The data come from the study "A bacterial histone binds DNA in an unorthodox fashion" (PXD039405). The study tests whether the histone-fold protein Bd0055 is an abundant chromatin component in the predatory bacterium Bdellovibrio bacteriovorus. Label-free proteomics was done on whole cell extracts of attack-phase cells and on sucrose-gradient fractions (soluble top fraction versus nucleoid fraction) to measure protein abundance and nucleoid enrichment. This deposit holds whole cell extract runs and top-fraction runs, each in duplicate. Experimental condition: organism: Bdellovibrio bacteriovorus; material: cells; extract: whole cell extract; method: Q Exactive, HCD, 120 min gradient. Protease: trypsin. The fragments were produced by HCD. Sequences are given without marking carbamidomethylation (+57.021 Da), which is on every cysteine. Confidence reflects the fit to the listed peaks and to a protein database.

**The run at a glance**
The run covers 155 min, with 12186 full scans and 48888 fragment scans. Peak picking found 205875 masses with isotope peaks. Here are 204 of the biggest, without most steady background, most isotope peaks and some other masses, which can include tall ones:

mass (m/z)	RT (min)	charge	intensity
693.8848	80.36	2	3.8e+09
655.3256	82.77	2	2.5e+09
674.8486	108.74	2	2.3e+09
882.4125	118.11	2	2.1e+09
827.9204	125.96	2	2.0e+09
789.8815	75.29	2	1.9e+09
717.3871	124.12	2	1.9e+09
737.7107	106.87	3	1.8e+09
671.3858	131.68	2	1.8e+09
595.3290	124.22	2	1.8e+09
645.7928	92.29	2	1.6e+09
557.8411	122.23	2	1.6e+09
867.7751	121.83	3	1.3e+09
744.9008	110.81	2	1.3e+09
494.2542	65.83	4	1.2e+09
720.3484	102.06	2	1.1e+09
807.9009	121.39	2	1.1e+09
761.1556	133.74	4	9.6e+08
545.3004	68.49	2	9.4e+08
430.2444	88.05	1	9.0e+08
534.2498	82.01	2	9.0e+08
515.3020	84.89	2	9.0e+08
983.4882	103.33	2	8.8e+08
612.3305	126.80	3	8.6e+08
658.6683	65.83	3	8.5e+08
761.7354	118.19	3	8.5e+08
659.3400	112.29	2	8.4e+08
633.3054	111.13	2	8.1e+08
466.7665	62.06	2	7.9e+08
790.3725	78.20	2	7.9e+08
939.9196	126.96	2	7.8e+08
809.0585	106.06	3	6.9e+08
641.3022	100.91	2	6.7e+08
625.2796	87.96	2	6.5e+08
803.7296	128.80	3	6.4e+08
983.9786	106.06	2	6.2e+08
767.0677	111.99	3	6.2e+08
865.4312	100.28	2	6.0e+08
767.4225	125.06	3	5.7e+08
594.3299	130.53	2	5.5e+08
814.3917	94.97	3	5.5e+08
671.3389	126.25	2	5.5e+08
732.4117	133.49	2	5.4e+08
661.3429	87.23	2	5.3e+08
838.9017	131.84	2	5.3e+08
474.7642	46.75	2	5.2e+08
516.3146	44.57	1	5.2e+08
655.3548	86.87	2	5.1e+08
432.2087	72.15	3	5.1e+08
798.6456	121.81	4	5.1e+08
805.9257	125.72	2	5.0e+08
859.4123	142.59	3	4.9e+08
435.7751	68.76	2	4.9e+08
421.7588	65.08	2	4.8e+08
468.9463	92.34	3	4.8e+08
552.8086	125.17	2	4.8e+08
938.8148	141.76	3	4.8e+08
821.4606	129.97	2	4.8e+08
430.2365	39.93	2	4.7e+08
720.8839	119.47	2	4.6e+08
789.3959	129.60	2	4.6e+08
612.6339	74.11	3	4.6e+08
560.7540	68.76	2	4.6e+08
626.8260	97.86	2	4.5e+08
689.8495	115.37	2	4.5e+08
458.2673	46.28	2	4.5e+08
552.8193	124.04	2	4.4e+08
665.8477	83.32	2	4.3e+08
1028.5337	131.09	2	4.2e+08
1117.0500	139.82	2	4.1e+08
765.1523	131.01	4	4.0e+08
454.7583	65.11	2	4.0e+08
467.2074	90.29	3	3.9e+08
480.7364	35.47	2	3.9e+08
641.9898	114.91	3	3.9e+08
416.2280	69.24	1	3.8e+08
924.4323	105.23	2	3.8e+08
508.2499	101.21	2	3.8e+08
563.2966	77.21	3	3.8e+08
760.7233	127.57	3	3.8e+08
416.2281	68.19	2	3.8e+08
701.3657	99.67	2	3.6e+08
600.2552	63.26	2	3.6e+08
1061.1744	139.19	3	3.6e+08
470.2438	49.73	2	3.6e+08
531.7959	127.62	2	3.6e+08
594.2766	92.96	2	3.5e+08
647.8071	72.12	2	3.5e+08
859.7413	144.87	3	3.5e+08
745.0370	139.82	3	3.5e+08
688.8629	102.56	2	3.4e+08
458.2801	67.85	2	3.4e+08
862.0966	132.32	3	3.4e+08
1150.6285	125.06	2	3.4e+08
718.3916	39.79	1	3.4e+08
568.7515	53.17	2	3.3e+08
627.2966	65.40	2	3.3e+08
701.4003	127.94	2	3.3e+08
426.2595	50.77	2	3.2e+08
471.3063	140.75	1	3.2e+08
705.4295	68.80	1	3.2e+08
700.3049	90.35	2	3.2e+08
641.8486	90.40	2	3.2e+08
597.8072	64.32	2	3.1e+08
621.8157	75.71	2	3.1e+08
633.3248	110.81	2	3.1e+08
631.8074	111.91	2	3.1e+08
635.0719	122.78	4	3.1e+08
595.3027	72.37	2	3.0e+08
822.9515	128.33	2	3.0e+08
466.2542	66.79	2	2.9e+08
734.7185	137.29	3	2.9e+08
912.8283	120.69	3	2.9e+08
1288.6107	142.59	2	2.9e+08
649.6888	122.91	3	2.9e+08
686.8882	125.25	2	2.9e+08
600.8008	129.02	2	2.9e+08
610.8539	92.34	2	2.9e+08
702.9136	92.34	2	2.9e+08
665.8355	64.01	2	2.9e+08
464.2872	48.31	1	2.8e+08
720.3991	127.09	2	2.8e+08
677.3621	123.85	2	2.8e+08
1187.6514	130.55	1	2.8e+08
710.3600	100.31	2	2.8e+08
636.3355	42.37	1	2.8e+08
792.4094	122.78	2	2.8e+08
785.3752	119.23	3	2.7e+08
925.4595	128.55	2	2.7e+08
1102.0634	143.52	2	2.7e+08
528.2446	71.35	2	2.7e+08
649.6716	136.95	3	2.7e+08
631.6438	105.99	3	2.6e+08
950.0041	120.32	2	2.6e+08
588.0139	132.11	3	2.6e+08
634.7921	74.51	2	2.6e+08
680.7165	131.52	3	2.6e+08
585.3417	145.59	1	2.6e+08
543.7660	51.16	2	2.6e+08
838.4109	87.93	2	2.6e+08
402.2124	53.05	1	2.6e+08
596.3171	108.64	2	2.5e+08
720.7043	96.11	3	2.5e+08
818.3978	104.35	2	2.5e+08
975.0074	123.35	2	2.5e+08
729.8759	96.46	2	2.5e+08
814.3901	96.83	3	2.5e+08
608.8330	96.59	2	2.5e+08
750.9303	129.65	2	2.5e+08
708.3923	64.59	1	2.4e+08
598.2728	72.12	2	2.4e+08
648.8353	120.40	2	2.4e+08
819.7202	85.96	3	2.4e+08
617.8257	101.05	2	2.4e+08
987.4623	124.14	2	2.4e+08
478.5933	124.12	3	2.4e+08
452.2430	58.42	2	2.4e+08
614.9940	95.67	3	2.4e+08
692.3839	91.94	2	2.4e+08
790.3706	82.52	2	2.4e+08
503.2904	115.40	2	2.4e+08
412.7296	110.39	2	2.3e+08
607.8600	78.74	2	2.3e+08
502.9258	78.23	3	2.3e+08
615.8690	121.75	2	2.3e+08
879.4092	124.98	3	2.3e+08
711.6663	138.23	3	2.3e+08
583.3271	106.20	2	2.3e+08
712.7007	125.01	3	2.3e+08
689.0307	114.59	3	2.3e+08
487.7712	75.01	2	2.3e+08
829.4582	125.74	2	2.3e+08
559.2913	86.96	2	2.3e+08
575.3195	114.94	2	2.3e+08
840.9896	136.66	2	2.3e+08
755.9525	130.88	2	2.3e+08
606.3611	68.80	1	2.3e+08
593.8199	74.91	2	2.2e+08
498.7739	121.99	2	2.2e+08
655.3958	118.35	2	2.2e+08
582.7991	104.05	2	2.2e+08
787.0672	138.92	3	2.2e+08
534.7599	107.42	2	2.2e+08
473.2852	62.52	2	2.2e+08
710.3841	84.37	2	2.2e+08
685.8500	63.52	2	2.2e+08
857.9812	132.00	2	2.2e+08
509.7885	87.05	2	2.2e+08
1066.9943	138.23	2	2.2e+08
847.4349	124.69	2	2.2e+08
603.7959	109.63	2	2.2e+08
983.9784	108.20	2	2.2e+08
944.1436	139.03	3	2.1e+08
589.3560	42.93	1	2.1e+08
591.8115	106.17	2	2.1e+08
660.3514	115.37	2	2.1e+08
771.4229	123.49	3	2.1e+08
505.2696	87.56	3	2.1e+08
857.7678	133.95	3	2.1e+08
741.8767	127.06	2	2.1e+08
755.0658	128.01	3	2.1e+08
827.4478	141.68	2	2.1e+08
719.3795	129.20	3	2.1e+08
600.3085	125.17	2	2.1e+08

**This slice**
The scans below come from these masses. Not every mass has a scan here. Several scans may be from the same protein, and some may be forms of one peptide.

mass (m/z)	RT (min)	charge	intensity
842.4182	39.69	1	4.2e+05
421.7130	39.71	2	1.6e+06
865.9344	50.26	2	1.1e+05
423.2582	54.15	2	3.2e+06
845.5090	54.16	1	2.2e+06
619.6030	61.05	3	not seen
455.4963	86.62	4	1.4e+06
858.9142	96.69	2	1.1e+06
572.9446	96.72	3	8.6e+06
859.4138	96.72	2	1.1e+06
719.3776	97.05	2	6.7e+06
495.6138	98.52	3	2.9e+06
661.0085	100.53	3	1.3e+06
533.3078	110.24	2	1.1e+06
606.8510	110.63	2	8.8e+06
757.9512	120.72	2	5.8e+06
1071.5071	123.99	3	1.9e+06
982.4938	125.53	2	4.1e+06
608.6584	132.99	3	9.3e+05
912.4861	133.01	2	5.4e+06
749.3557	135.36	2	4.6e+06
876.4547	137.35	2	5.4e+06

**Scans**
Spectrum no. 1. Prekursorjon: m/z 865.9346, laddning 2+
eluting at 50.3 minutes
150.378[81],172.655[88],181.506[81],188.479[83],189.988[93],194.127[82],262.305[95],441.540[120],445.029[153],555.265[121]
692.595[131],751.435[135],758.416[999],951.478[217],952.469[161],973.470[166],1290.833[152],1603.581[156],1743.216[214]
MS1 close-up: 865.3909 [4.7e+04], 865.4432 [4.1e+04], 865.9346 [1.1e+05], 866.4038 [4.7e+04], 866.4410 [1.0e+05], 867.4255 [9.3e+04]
Identified fragments: none
First choice: none found

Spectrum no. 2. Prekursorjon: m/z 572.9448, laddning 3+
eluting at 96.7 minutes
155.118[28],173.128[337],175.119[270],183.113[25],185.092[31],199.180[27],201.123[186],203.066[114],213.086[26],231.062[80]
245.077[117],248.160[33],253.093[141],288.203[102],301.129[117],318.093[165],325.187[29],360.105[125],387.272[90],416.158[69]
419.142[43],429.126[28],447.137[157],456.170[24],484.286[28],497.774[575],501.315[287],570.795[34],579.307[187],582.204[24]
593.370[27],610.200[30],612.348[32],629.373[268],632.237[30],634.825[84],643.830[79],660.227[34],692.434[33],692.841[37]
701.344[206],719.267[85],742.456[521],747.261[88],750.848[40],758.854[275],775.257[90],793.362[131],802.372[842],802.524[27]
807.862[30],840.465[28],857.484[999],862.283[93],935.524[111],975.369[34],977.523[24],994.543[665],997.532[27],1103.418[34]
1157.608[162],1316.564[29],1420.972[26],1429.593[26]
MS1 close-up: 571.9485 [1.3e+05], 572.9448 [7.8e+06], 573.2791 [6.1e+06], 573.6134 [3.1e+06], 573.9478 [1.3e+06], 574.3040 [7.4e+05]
Identified fragments: y1 +R at 175.119, y2 +I at 288.203, y3 +V at 387.272, y4 +N at 501.315, y5 +Q at 629.373, y6 +L at 742.456, y7 +D at 857.484, y8 +H at 994.543, y8^2 at 497.774, y9 +Y at 1157.608, y9^2 at 579.307, y10^2 +E at 643.830, y11^2 +D at 701.344, y12^2 +D at 758.854, y13^2 +S at 802.372, b2 +LS at 201.123, b8 at 975.369, y4-17 at 484.286, y5-17 at 612.348, y7-17 at 840.465, y8-17 at 977.523, y9-17^2 at 570.795, y10-18^2 at 634.825, y13-18^2 at 793.362, b2-18 at 183.113, a2 at 173.128, internal-SD at 203.066, internal-DD at 231.062, internal-DE at 245.077, internal-HD at 253.093, internal-YH at 301.129, internal-SDD at 318.093, internal-DDE at 360.105, internal-YHD at 416.158, internal-SDDE at 447.137
First choice: LSDDEYHDLQNVIR
Est. probability: 99%
Lower-ranked matches: none
From: Hit family hydrolase (hit, Q6MP02)

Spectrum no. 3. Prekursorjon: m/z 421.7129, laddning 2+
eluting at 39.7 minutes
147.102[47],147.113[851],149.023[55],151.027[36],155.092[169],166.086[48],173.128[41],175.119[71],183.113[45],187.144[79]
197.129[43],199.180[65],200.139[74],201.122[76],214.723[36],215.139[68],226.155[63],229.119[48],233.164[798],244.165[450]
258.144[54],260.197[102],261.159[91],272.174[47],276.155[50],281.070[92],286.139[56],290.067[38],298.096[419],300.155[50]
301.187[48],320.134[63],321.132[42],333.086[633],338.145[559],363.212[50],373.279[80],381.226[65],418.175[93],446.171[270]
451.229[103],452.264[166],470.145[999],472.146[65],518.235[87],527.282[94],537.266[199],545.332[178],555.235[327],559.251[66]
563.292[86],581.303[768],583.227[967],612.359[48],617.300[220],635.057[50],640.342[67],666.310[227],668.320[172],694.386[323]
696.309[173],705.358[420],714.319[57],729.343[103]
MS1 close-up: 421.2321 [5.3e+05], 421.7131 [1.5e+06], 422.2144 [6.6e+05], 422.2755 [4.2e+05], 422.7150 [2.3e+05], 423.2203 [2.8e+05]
Identified fragments: y1 +K at 147.113, y2 +L at 260.197, y3 +L at 373.279, y5 +GD at 545.332, y6 +C at 705.358, b2 +HC at 298.096, b4 +GD at 470.145, b5 +L at 583.227, b6 +L at 696.309, a5 at 555.235, a6 at 668.320, internal-GDL at 286.139, internal-CGD at 333.086, internal-CGDL at 446.171
First choice: HCGDLLK
Est. probability: 99%
Lower-ranked matches: none
From: Hit family hydrolase (hit, Q6MP02)
Probably co-isolated: FLEAHPK (2+), giving y2 at 244.165, b2 at 261.159, y3 at 381.226, y4 at 452.264, y5 at 581.303, y6 at 694.386

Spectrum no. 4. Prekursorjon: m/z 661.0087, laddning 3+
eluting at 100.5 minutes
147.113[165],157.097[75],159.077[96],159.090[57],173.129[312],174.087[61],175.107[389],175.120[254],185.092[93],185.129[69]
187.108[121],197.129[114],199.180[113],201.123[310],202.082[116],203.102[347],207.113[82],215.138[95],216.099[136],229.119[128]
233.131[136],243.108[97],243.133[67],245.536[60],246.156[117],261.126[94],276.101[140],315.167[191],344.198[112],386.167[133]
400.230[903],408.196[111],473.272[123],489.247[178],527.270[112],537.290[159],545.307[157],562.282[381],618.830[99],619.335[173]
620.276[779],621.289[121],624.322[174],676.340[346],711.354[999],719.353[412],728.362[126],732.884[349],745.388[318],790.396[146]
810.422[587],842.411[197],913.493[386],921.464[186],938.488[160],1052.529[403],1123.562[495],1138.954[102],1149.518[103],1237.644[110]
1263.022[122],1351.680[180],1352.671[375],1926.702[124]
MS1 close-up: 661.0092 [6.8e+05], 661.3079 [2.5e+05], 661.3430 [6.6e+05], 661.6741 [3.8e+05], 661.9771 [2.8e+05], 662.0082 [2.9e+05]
Identified fragments: y1 +R at 175.120, y3 +PQ at 400.230, y4 +H at 537.290, y5 +S at 624.322, y6 +S at 711.354, y7 +V at 810.422, y8 +Q at 938.488, y9 +N at 1052.529, y10 +A at 1123.562, y10^2 at 562.282, y11^2 +L at 618.830, y12 +D at 1351.680, y12^2 at 676.340, y13^2 +I at 732.884, b2 +TT at 203.102, y8-17 at 921.464, b2-18 at 185.092, b4-18 at 386.167, a2 at 175.107, internal-SL-28 at 173.129, internal-NS-28 at 174.087, internal-LA at 185.129, internal-VS at 187.108, internal-SL at 201.123, internal-NS at 202.082, internal-TN at 216.099, internal-ID at 229.119, internal-NQ at 243.108, internal-NSL at 315.167
First choice: TTNSLIDLANQVSSHPQR
Est. probability: 99%
Lower-ranked matches: none
From: Aspartokinase (lysC, Q6MQE3)

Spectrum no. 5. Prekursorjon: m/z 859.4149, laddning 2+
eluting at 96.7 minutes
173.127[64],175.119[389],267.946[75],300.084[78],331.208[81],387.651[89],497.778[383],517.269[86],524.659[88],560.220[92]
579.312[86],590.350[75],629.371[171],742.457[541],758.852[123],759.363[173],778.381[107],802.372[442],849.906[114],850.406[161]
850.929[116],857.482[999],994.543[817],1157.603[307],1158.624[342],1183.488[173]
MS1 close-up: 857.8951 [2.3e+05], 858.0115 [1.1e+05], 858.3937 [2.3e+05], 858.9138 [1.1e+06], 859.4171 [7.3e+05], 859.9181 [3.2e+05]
Identified fragments: y1 +R at 175.119, y5 at 629.371, y6 +L at 742.457, y7 +D at 857.482, y8 +H at 994.543, y8^2 at 497.778, y9 +Y at 1157.603, y9^2 at 579.312, y12^2 +DDE at 758.852, y13^2 +S at 802.372, b5 at 560.220, a2 at 173.127, precursor-18^2 at 849.906, precursor-17^2 at 850.406
First choice: LSDDEYHDLQNVIR picked at isotope +1
Est. probability: 99%
Lower-ranked matches: none
From: Hit family hydrolase (hit, Q6MP02)

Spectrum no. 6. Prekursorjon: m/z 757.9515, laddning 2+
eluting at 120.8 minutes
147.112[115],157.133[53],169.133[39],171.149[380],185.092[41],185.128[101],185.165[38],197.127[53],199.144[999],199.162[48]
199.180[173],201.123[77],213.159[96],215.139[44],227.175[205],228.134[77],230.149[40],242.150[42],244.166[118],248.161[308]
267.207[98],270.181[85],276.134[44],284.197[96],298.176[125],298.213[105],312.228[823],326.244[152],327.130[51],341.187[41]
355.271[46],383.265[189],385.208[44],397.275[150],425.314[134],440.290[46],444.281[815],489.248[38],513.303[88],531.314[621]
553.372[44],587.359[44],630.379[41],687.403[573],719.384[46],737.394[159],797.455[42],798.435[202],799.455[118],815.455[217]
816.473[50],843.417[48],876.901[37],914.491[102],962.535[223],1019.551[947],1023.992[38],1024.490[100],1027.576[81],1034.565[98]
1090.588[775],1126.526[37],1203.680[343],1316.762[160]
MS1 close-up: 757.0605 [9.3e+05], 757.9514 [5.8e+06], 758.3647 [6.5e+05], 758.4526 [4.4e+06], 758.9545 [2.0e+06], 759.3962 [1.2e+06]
Identified fragments: y1 +K at 147.112, y2 +T at 248.161, y4 +PV at 444.281, y5 +S at 531.314, y6 +V at 630.379, y7 +G at 687.403, y8 +Q at 815.455, y9 +F at 962.535, y10 +G at 1019.551, y11 +A at 1090.588, y12 +L at 1203.680, y13 +I at 1316.762, b2 +VV at 199.144, b3 +I at 312.228, b4 +L at 425.314, b6 +AG at 553.372, y2-18 at 230.149, y5-18 at 513.303, y8-18 at 797.455, y8-17 at 798.435, a2 at 171.149, internal-LA-28 at 157.133, internal-PV-28 at 169.133, internal-SP at 185.092, internal-LA at 185.128, internal-VI-28 at 185.165, internal-PV at 197.127, internal-IL-28 at 199.180, internal-VT at 201.123, internal-VI at 213.159, internal-IL at 227.175, internal-LAG at 242.150, internal-FQ at 276.134, internal-PVT at 298.176, internal-ILA at 298.213, internal-VIL at 326.244, internal-SPVT at 385.208
First choice: VVILAGFQGVSPVTK
Est. probability: 99%
Lower-ranked matches: none
From: Aspartokinase (lysC, Q6MQE3)

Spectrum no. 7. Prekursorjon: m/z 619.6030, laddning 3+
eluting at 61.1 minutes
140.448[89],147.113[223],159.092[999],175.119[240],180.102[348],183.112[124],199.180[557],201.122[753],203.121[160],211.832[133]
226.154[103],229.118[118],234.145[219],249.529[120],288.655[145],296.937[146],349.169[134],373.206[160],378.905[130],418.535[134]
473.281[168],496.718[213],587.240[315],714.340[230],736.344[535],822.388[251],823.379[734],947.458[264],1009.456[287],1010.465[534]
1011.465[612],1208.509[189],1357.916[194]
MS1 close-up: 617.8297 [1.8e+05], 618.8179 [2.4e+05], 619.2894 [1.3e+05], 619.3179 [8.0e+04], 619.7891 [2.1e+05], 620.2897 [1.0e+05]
Identified fragments: none
First choice: unassigned

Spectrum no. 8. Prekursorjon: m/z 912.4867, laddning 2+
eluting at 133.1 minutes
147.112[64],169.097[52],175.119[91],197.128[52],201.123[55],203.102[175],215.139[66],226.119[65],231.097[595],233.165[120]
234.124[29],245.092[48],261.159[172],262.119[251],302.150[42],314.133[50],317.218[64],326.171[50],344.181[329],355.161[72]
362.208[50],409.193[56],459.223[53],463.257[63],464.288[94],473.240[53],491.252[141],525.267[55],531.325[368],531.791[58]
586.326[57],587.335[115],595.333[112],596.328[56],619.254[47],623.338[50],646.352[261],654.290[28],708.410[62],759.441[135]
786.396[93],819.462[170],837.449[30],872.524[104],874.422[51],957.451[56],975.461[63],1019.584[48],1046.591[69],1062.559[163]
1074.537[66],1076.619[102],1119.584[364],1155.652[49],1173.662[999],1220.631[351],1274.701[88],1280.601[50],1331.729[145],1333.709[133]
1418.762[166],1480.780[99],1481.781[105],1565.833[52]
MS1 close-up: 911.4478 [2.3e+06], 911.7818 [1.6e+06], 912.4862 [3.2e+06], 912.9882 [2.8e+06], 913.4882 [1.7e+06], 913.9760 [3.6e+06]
Identified fragments: y1 +K at 147.112, y3 +AV at 317.218, y4 +F at 464.288, y5 +M at 595.333, y6 +I at 708.410, y7 +E at 837.449, y9 +PQ at 1062.559, y9^2 at 531.791, y10 +G at 1119.584, y11 +T at 1220.631, y12 +L at 1333.709, y13 +F at 1480.780, b2 +TE at 231.097, b3 +I at 344.181, b4 +F at 491.252, b3-18 at 326.171, b4-18 at 473.240, b5-18 at 586.326, a2 at 203.102, a4 at 463.257, internal-PQE at 355.161, internal-FLT at 362.208, y13 isotope at 1481.781
First choice: TEIFLTGPQEIMFAVK
Est. probability: 99%
Lower-ranked matches: none
From: Aspartokinase (lysC, Q6MQE3)

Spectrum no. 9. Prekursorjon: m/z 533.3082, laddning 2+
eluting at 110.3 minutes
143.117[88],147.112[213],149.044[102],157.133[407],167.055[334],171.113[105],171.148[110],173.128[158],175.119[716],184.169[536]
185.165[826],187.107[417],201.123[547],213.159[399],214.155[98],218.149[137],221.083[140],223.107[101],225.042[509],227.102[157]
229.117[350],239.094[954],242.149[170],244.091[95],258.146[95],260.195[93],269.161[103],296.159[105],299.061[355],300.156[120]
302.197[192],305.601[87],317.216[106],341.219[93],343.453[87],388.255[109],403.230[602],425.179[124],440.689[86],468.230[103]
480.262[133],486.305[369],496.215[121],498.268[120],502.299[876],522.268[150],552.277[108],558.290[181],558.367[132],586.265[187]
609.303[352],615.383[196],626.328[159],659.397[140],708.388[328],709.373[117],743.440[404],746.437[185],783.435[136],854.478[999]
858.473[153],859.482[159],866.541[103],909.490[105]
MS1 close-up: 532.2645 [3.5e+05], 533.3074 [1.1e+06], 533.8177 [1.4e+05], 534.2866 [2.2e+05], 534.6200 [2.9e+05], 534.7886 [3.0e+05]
Identified fragments: none
First choice: not identified

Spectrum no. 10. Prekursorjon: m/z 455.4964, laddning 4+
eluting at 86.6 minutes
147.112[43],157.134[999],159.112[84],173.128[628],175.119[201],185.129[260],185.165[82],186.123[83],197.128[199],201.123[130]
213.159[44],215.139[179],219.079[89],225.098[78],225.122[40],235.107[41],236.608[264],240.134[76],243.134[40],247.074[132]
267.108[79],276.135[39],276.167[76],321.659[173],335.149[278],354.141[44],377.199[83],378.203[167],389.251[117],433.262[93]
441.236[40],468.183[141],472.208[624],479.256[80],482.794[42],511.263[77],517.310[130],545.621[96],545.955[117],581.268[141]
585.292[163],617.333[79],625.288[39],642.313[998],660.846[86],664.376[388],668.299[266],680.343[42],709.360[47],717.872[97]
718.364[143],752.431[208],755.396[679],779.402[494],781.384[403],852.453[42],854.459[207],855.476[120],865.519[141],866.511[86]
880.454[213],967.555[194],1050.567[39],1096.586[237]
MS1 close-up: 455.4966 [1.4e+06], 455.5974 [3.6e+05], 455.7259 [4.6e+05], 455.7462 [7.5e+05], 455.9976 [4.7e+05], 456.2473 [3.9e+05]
Identified fragments: y1 +R at 175.119, y2 +C at 335.149, y3 +H at 472.208, y3^2 at 236.608, y4 +I at 585.292, y5 +G at 642.313, y5^2 at 321.659, y6 +L at 755.396, y6^2 at 378.203, y7 +V at 854.459, y8 +L at 967.555, y9 +E at 1096.586, y10^2 +H at 617.333, y11^2 +S at 660.846, y12^2 +N at 717.872, y14^3 +SL at 545.621, b2 +AL at 185.129, y5-17 at 625.288, y12-17^2 at 709.360, a2 at 157.134, internal-LS-28 at 173.128, internal-LV-28 at 185.165, internal-LS at 201.123, internal-LV at 213.159, internal-EL-28 at 215.139, internal-SH at 225.098, internal-EL-18 at 225.122, internal-EL at 243.134, internal-HE at 267.108, internal-SHE at 354.141, internal-NSHE at 468.183, y14^3 isotope at 545.955
First choice: ALSLNSHELVLGIHCR
Est. probability: 99%
Lower-ranked matches: none
From: Aspartokinase (lysC, Q6MQE3)

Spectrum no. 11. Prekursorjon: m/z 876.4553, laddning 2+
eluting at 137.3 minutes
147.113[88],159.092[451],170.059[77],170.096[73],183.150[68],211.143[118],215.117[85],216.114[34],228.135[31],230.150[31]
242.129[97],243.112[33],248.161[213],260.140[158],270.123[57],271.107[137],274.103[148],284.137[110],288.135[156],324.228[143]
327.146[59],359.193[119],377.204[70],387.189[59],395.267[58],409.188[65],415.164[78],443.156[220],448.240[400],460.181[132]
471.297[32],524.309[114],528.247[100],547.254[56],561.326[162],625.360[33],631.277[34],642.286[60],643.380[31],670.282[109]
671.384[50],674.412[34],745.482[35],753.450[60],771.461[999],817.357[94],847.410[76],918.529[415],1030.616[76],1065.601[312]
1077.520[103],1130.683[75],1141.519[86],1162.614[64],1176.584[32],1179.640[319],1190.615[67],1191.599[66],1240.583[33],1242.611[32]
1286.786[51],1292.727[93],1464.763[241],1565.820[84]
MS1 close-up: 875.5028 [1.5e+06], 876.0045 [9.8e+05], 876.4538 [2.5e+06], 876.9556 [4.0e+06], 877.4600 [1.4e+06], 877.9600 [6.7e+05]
Identified fragments: y1 +K at 147.113, y2 +T at 248.161, y3 +E at 377.204, y4 +A at 448.240, y5 +I at 561.326, y6 +L at 674.412, y7 +P at 771.461, y8 +F at 918.529, y9 +F at 1065.601, y10 +N at 1179.640, y11 +L at 1292.727, y13 +GD at 1464.763, y14 +T at 1565.820, b2 +WT at 288.135, b4 +GD at 460.181, y2-18 at 230.150, y3-18 at 359.193, y7-18 at 753.450, y10-17 at 1162.614, b2-18 at 270.123, b3-18 at 327.146, b6-17 at 670.282, b7-17 at 817.357, a2 at 260.140, internal-PL-28 at 183.150, internal-PL at 211.143, internal-LN at 228.135, internal-TGD at 274.103, internal-PLI at 324.228, internal-TGDL at 387.189, internal-PLIA at 395.267, internal-NFF at 409.188, internal-FPLI at 471.297, internal-PLIAE at 524.309, internal-PLIAET at 625.360, immonium W at 159.092
First choice: WTGDLNFFPLIAETK
Est. probability: 99%
Lower-ranked matches: none
From: Hit family hydrolase (hit, Q6MP02)

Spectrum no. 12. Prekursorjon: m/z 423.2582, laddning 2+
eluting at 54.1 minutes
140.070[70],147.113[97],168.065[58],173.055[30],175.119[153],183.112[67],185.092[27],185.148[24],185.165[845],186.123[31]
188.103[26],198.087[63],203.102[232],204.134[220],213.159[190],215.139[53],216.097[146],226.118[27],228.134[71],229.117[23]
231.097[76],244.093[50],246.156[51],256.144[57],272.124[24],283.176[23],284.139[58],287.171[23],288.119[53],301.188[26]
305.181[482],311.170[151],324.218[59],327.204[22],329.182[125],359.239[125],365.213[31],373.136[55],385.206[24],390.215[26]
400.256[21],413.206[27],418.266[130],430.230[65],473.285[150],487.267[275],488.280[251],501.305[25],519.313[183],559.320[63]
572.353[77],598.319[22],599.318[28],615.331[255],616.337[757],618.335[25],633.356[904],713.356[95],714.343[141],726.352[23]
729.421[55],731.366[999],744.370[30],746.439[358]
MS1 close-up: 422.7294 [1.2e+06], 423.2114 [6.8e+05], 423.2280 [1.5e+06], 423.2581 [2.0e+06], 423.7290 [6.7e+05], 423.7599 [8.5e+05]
Identified fragments: y1 +K at 147.113, y2 +G at 204.134, y3 +T at 305.181, y4 +L at 418.266, y5 +T at 519.313, y6 +N at 633.356, y7 +L at 746.439, b2 +VL at 213.159, b3 +N at 327.204, y2-18 at 186.123, y3-18 at 287.171, y4-18 at 400.256, y5-18 at 501.305, y7-17^2 at 365.213, a2 at 185.165, internal-NT-28 at 188.103, internal-NT-18 at 198.087, internal-TL at 215.139, internal-NT at 216.097, internal-LN at 228.134, internal-LNT-18 at 311.170, internal-LNT at 329.182, internal-NTLT at 430.230
First choice: VLNTLTGK
Est. probability: 99%
Lower-ranked matches: none
From: Aspartokinase (lysC, Q6MQE3)
Probably co-isolated: TEGAPWGK (2+), giving b2 at 231.097, b3 at 288.119, y3 at 390.215, y4 at 487.267, y7 at 744.370

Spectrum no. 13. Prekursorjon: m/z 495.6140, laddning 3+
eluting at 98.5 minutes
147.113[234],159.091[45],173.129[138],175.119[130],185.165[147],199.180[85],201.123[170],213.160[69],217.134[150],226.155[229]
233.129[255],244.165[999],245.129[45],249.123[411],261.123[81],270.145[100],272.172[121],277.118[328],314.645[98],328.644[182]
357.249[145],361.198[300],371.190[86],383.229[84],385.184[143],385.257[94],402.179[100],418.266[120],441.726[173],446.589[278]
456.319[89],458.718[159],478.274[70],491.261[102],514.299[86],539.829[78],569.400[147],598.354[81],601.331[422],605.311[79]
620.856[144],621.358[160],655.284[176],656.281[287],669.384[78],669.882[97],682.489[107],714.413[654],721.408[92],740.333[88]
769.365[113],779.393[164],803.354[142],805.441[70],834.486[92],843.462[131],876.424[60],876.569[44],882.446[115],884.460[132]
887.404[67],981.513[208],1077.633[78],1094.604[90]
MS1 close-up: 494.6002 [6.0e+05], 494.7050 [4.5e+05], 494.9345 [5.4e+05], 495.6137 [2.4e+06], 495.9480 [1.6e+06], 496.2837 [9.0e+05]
Identified fragments: y1 +K at 147.113, y2 +P at 244.165, y3 +L at 357.249, y4 +V at 456.319, y5 +L at 569.400, y6 +L at 682.489, y8 +GH at 876.569, y10 +NS at 1077.633, y11^2 +Y at 620.856, y12^2 +P at 669.384, y12^3 at 446.589, b2 +FP at 245.129, b7 at 803.354, b7^2 at 402.179, b8^2 +L at 458.718, y2-18 at 226.155, a2 at 217.134, internal-PYNSGH at 656.281, y11^2 isotope at 621.358, y12^2 isotope at 669.882
First choice: FPYNSGHLLVLPK
Est. probability: 99%
Lower-ranked matches: none
From: Hit family hydrolase (hit, Q6MP02)

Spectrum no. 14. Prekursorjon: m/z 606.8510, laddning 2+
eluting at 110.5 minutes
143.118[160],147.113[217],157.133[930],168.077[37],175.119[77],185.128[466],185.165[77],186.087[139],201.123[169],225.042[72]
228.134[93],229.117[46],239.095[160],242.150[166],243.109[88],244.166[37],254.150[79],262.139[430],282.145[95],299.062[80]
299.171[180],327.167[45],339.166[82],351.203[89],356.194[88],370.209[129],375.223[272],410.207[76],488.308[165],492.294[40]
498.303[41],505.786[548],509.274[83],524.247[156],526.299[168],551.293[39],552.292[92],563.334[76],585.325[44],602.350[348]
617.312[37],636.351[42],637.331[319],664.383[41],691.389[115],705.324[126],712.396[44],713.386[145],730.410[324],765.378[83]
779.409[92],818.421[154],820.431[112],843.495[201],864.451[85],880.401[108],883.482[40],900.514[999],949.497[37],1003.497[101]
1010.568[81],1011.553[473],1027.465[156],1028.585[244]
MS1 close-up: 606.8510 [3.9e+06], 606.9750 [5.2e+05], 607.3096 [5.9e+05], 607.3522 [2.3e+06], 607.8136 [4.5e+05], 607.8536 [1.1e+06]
Identified fragments: y1 +K at 147.113, y2 +D at 262.139, y3 +L at 375.223, y4 +L at 488.308, y5 +N at 602.350, y6 +Q at 730.410, y7 +L at 843.495, y8 +G at 900.514, y9 +Q at 1028.585, b2 +AL at 185.128, b4 +QG at 370.209, y5-17 at 585.325, y6-18 at 712.396, y6-17 at 713.386, y8-17 at 883.482, y9-18 at 1010.568, y9-17 at 1011.553, y9-18^2 at 505.786, a2 at 157.133, internal-QG at 186.087, internal-LD-28 at 201.123, internal-NL at 228.134, internal-LD at 229.117, internal-LQ at 242.150, internal-QN at 243.109, internal-LQG at 299.171, internal-LQN at 356.194
First choice: ALQGLQNLLDK
Est. probability: 99%
Lower-ranked matches: none
From: Aspartokinase (lysC, Q6MQE3)

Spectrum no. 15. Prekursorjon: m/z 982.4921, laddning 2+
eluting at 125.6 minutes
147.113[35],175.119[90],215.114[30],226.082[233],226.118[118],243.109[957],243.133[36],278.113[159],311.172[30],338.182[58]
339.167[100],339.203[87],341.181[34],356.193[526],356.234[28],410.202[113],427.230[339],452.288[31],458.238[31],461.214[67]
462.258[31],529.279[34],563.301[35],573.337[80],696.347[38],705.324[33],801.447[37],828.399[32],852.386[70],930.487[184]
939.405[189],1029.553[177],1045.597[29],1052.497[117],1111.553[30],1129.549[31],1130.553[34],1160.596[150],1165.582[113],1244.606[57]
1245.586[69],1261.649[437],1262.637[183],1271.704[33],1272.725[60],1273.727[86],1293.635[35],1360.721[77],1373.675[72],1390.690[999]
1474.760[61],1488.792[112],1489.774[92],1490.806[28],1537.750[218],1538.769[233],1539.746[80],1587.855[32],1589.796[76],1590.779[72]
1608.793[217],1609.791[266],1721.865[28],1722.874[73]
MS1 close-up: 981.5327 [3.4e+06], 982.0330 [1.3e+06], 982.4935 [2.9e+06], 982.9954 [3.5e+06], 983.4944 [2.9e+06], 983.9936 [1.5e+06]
Identified fragments: y1 +K at 147.113, y4 +SLD at 462.258, y5 +T at 563.301, y7 +CE at 852.386, y8 +S at 939.405, y9 +L at 1052.497, y10 +L at 1165.582, y11 +Q at 1293.635, y12 +P at 1390.690, y13 +F at 1537.750, y14 +A at 1608.793, y15 +I at 1721.865, b2 +NQ at 243.109, b3 +I at 356.193, b4 +A at 427.230, y12-17 at 1373.675, y14-18 at 1590.779, b2-17 at 226.082, b3-18 at 338.182, b3-17 at 339.167, b4-17 at 410.202, a2 at 215.114, internal-PQ at 226.118, internal-PQL at 339.203, internal-PQLL at 452.288, y14 isotope at 1609.791
First choice: NQIAFPQLLSCETSLDK
Est. probability: 99%
Lower-ranked matches: none
From: Aspartokinase (lysC, Q6MQE3)
Probably co-isolated: YNVDNVTMVEIDEAVVR (2+), giving y1 at 175.119, b2 at 278.113, y5 at 573.337, b6 at 705.324, y7 at 801.447, y8 at 930.487, y9 at 1029.553, y10 at 1160.596, y11 at 1261.649, y12 at 1360.721, y13 at 1474.760

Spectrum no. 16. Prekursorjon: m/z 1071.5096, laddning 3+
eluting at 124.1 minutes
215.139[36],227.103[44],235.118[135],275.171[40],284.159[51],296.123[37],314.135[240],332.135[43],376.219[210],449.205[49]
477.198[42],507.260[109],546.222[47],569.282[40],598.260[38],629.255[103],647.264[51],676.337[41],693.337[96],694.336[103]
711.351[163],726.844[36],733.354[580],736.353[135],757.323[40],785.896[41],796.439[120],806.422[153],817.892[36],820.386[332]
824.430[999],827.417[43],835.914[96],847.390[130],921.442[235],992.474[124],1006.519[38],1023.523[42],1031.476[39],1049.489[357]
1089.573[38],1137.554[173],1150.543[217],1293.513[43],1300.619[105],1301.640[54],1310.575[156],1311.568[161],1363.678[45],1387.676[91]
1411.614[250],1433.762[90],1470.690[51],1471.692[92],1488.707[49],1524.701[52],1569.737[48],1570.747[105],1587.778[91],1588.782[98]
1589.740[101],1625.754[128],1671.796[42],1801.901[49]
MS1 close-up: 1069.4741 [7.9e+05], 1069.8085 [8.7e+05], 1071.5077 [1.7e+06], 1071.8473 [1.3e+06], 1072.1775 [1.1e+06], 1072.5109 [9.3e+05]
Identified fragments: y2 +QK at 275.171, y3 +T at 376.219, y4 +M at 507.260, y6 +PE at 733.354, y7 +S at 820.386, y8 +T at 921.442, y9 +A at 992.474, y10 +G at 1049.489, y11 +T at 1150.543, y12 +C at 1310.575, y13 +T at 1411.614, y14 +L at 1524.701, y15 +T at 1625.754, b2 +HP at 235.118, b5 +DFT at 598.260, b6 +L at 711.351, b7 +L at 824.430, b10 +PTD at 1137.554, b10^2 at 569.282, b11 +Y at 1300.619, b12^2 +S at 694.336, b13 +T at 1488.707, b14 +V at 1587.778, b16 +TL at 1801.901, y10-18 at 1031.476, b3-18 at 332.135, b6-18 at 693.337, b7-18 at 806.422, b13-18 at 1470.690, b14-18 at 1569.737, b15-18^2 at 835.914, a7 at 796.439, internal-TL at 215.139, internal-PE at 227.103, internal-PTD-18 at 296.123, internal-PTD at 314.135, internal-PTDY at 477.198, y12 isotope at 1311.568, b14 isotope at 1588.782
First choice: HPDFTLLPTDYSTVTLTCTGATSPEMTQK
Est. probability: 99%
Lower-ranked matches: none
From: Aspartokinase (lysC, Q6MQE3)

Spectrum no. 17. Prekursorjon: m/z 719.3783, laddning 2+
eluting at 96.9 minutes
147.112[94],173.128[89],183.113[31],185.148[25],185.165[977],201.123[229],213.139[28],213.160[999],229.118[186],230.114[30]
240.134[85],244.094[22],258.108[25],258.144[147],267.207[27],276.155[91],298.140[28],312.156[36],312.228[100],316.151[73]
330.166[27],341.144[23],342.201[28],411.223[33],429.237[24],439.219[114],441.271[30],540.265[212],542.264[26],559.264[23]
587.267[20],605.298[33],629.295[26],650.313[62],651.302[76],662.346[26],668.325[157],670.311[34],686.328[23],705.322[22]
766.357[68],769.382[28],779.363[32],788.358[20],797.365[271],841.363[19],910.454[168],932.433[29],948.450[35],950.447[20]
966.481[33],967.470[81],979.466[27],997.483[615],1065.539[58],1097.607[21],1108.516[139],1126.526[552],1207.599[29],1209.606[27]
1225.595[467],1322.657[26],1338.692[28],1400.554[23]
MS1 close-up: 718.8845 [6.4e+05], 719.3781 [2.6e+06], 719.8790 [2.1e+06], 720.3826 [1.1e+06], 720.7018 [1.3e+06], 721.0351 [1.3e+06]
Identified fragments: y1 +K at 147.112, y2 +E at 276.155, y3 +Y at 439.219, y4 +T at 540.265, y5 +Q at 668.325, y6 +E at 797.365, y7 +L at 910.454, y8 +S at 997.483, y9 +E at 1126.526, y10 +V at 1225.595, b2 +VL at 213.160, b3 +V at 312.228, b4 +E at 441.271, y2-18 at 258.144, y5-18 at 650.313, y5-17 at 651.302, y6-18 at 779.363, y8-18 at 979.466, y9-18 at 1108.516, a2 at 185.165, internal-SL-28 at 173.128, internal-SL-18 at 183.113, internal-SL at 201.123, internal-VE at 229.118, internal-QT at 230.114, internal-EQ at 258.108, internal-VES-18 at 298.140, internal-ESL-18 at 312.156, internal-VES at 316.151, internal-ESL at 330.166, internal-LVE at 342.201, internal-LVES at 429.237
First choice: VLVESLEQTYEK
Est. probability: 99%
Lower-ranked matches: none
From: Hit family hydrolase (hit, Q6MP02)

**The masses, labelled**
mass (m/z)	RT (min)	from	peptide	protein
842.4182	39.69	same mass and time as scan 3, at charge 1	HCGDLLK	hit
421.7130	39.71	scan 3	HCGDLLK	hit
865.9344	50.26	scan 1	unlabelled	-
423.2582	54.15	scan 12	VLNTLTGK	lysC
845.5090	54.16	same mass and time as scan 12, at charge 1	VLNTLTGK	lysC
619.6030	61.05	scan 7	unlabelled	-
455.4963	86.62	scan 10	ALSLNSHELVLGIHCR	lysC
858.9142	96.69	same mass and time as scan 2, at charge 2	LSDDEYHDLQNVIR	hit
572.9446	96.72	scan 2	LSDDEYHDLQNVIR	hit
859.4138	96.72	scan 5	LSDDEYHDLQNVIR picked at isotope +1	hit
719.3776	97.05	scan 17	VLVESLEQTYEK	hit
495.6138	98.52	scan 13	FPYNSGHLLVLPK	hit
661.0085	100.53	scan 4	TTNSLIDLANQVSSHPQR	lysC
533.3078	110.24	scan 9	unlabelled	-
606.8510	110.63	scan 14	ALQGLQNLLDK	lysC
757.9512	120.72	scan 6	VVILAGFQGVSPVTK	lysC
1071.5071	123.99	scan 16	HPDFTLLPTDYSTVTLTCTGATSPEMTQK	lysC
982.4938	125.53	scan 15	NQIAFPQLLSCETSLDK	lysC
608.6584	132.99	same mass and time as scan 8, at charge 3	TEIFLTGPQEIMFAVK	lysC
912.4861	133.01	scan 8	TEIFLTGPQEIMFAVK	lysC
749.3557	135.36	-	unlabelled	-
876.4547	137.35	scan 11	WTGDLNFFPLIAETK	hit

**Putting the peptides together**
- Scans 2, 3, 5, 11, 13 and 17: 5 peptides of Hit family hydrolase (hit, Q6MP02). These scans cover residues 54-66, 68-88 and 129-155 of its 164 residues.
- Scans 4, 6, 8, 10, 12, 14, 15 and 16: 8 peptides of Aspartokinase (lysC, Q6MQE3). These scans cover residues 46-63, 130-144, 254-269, 276-319 and 325-361 of its 395 residues.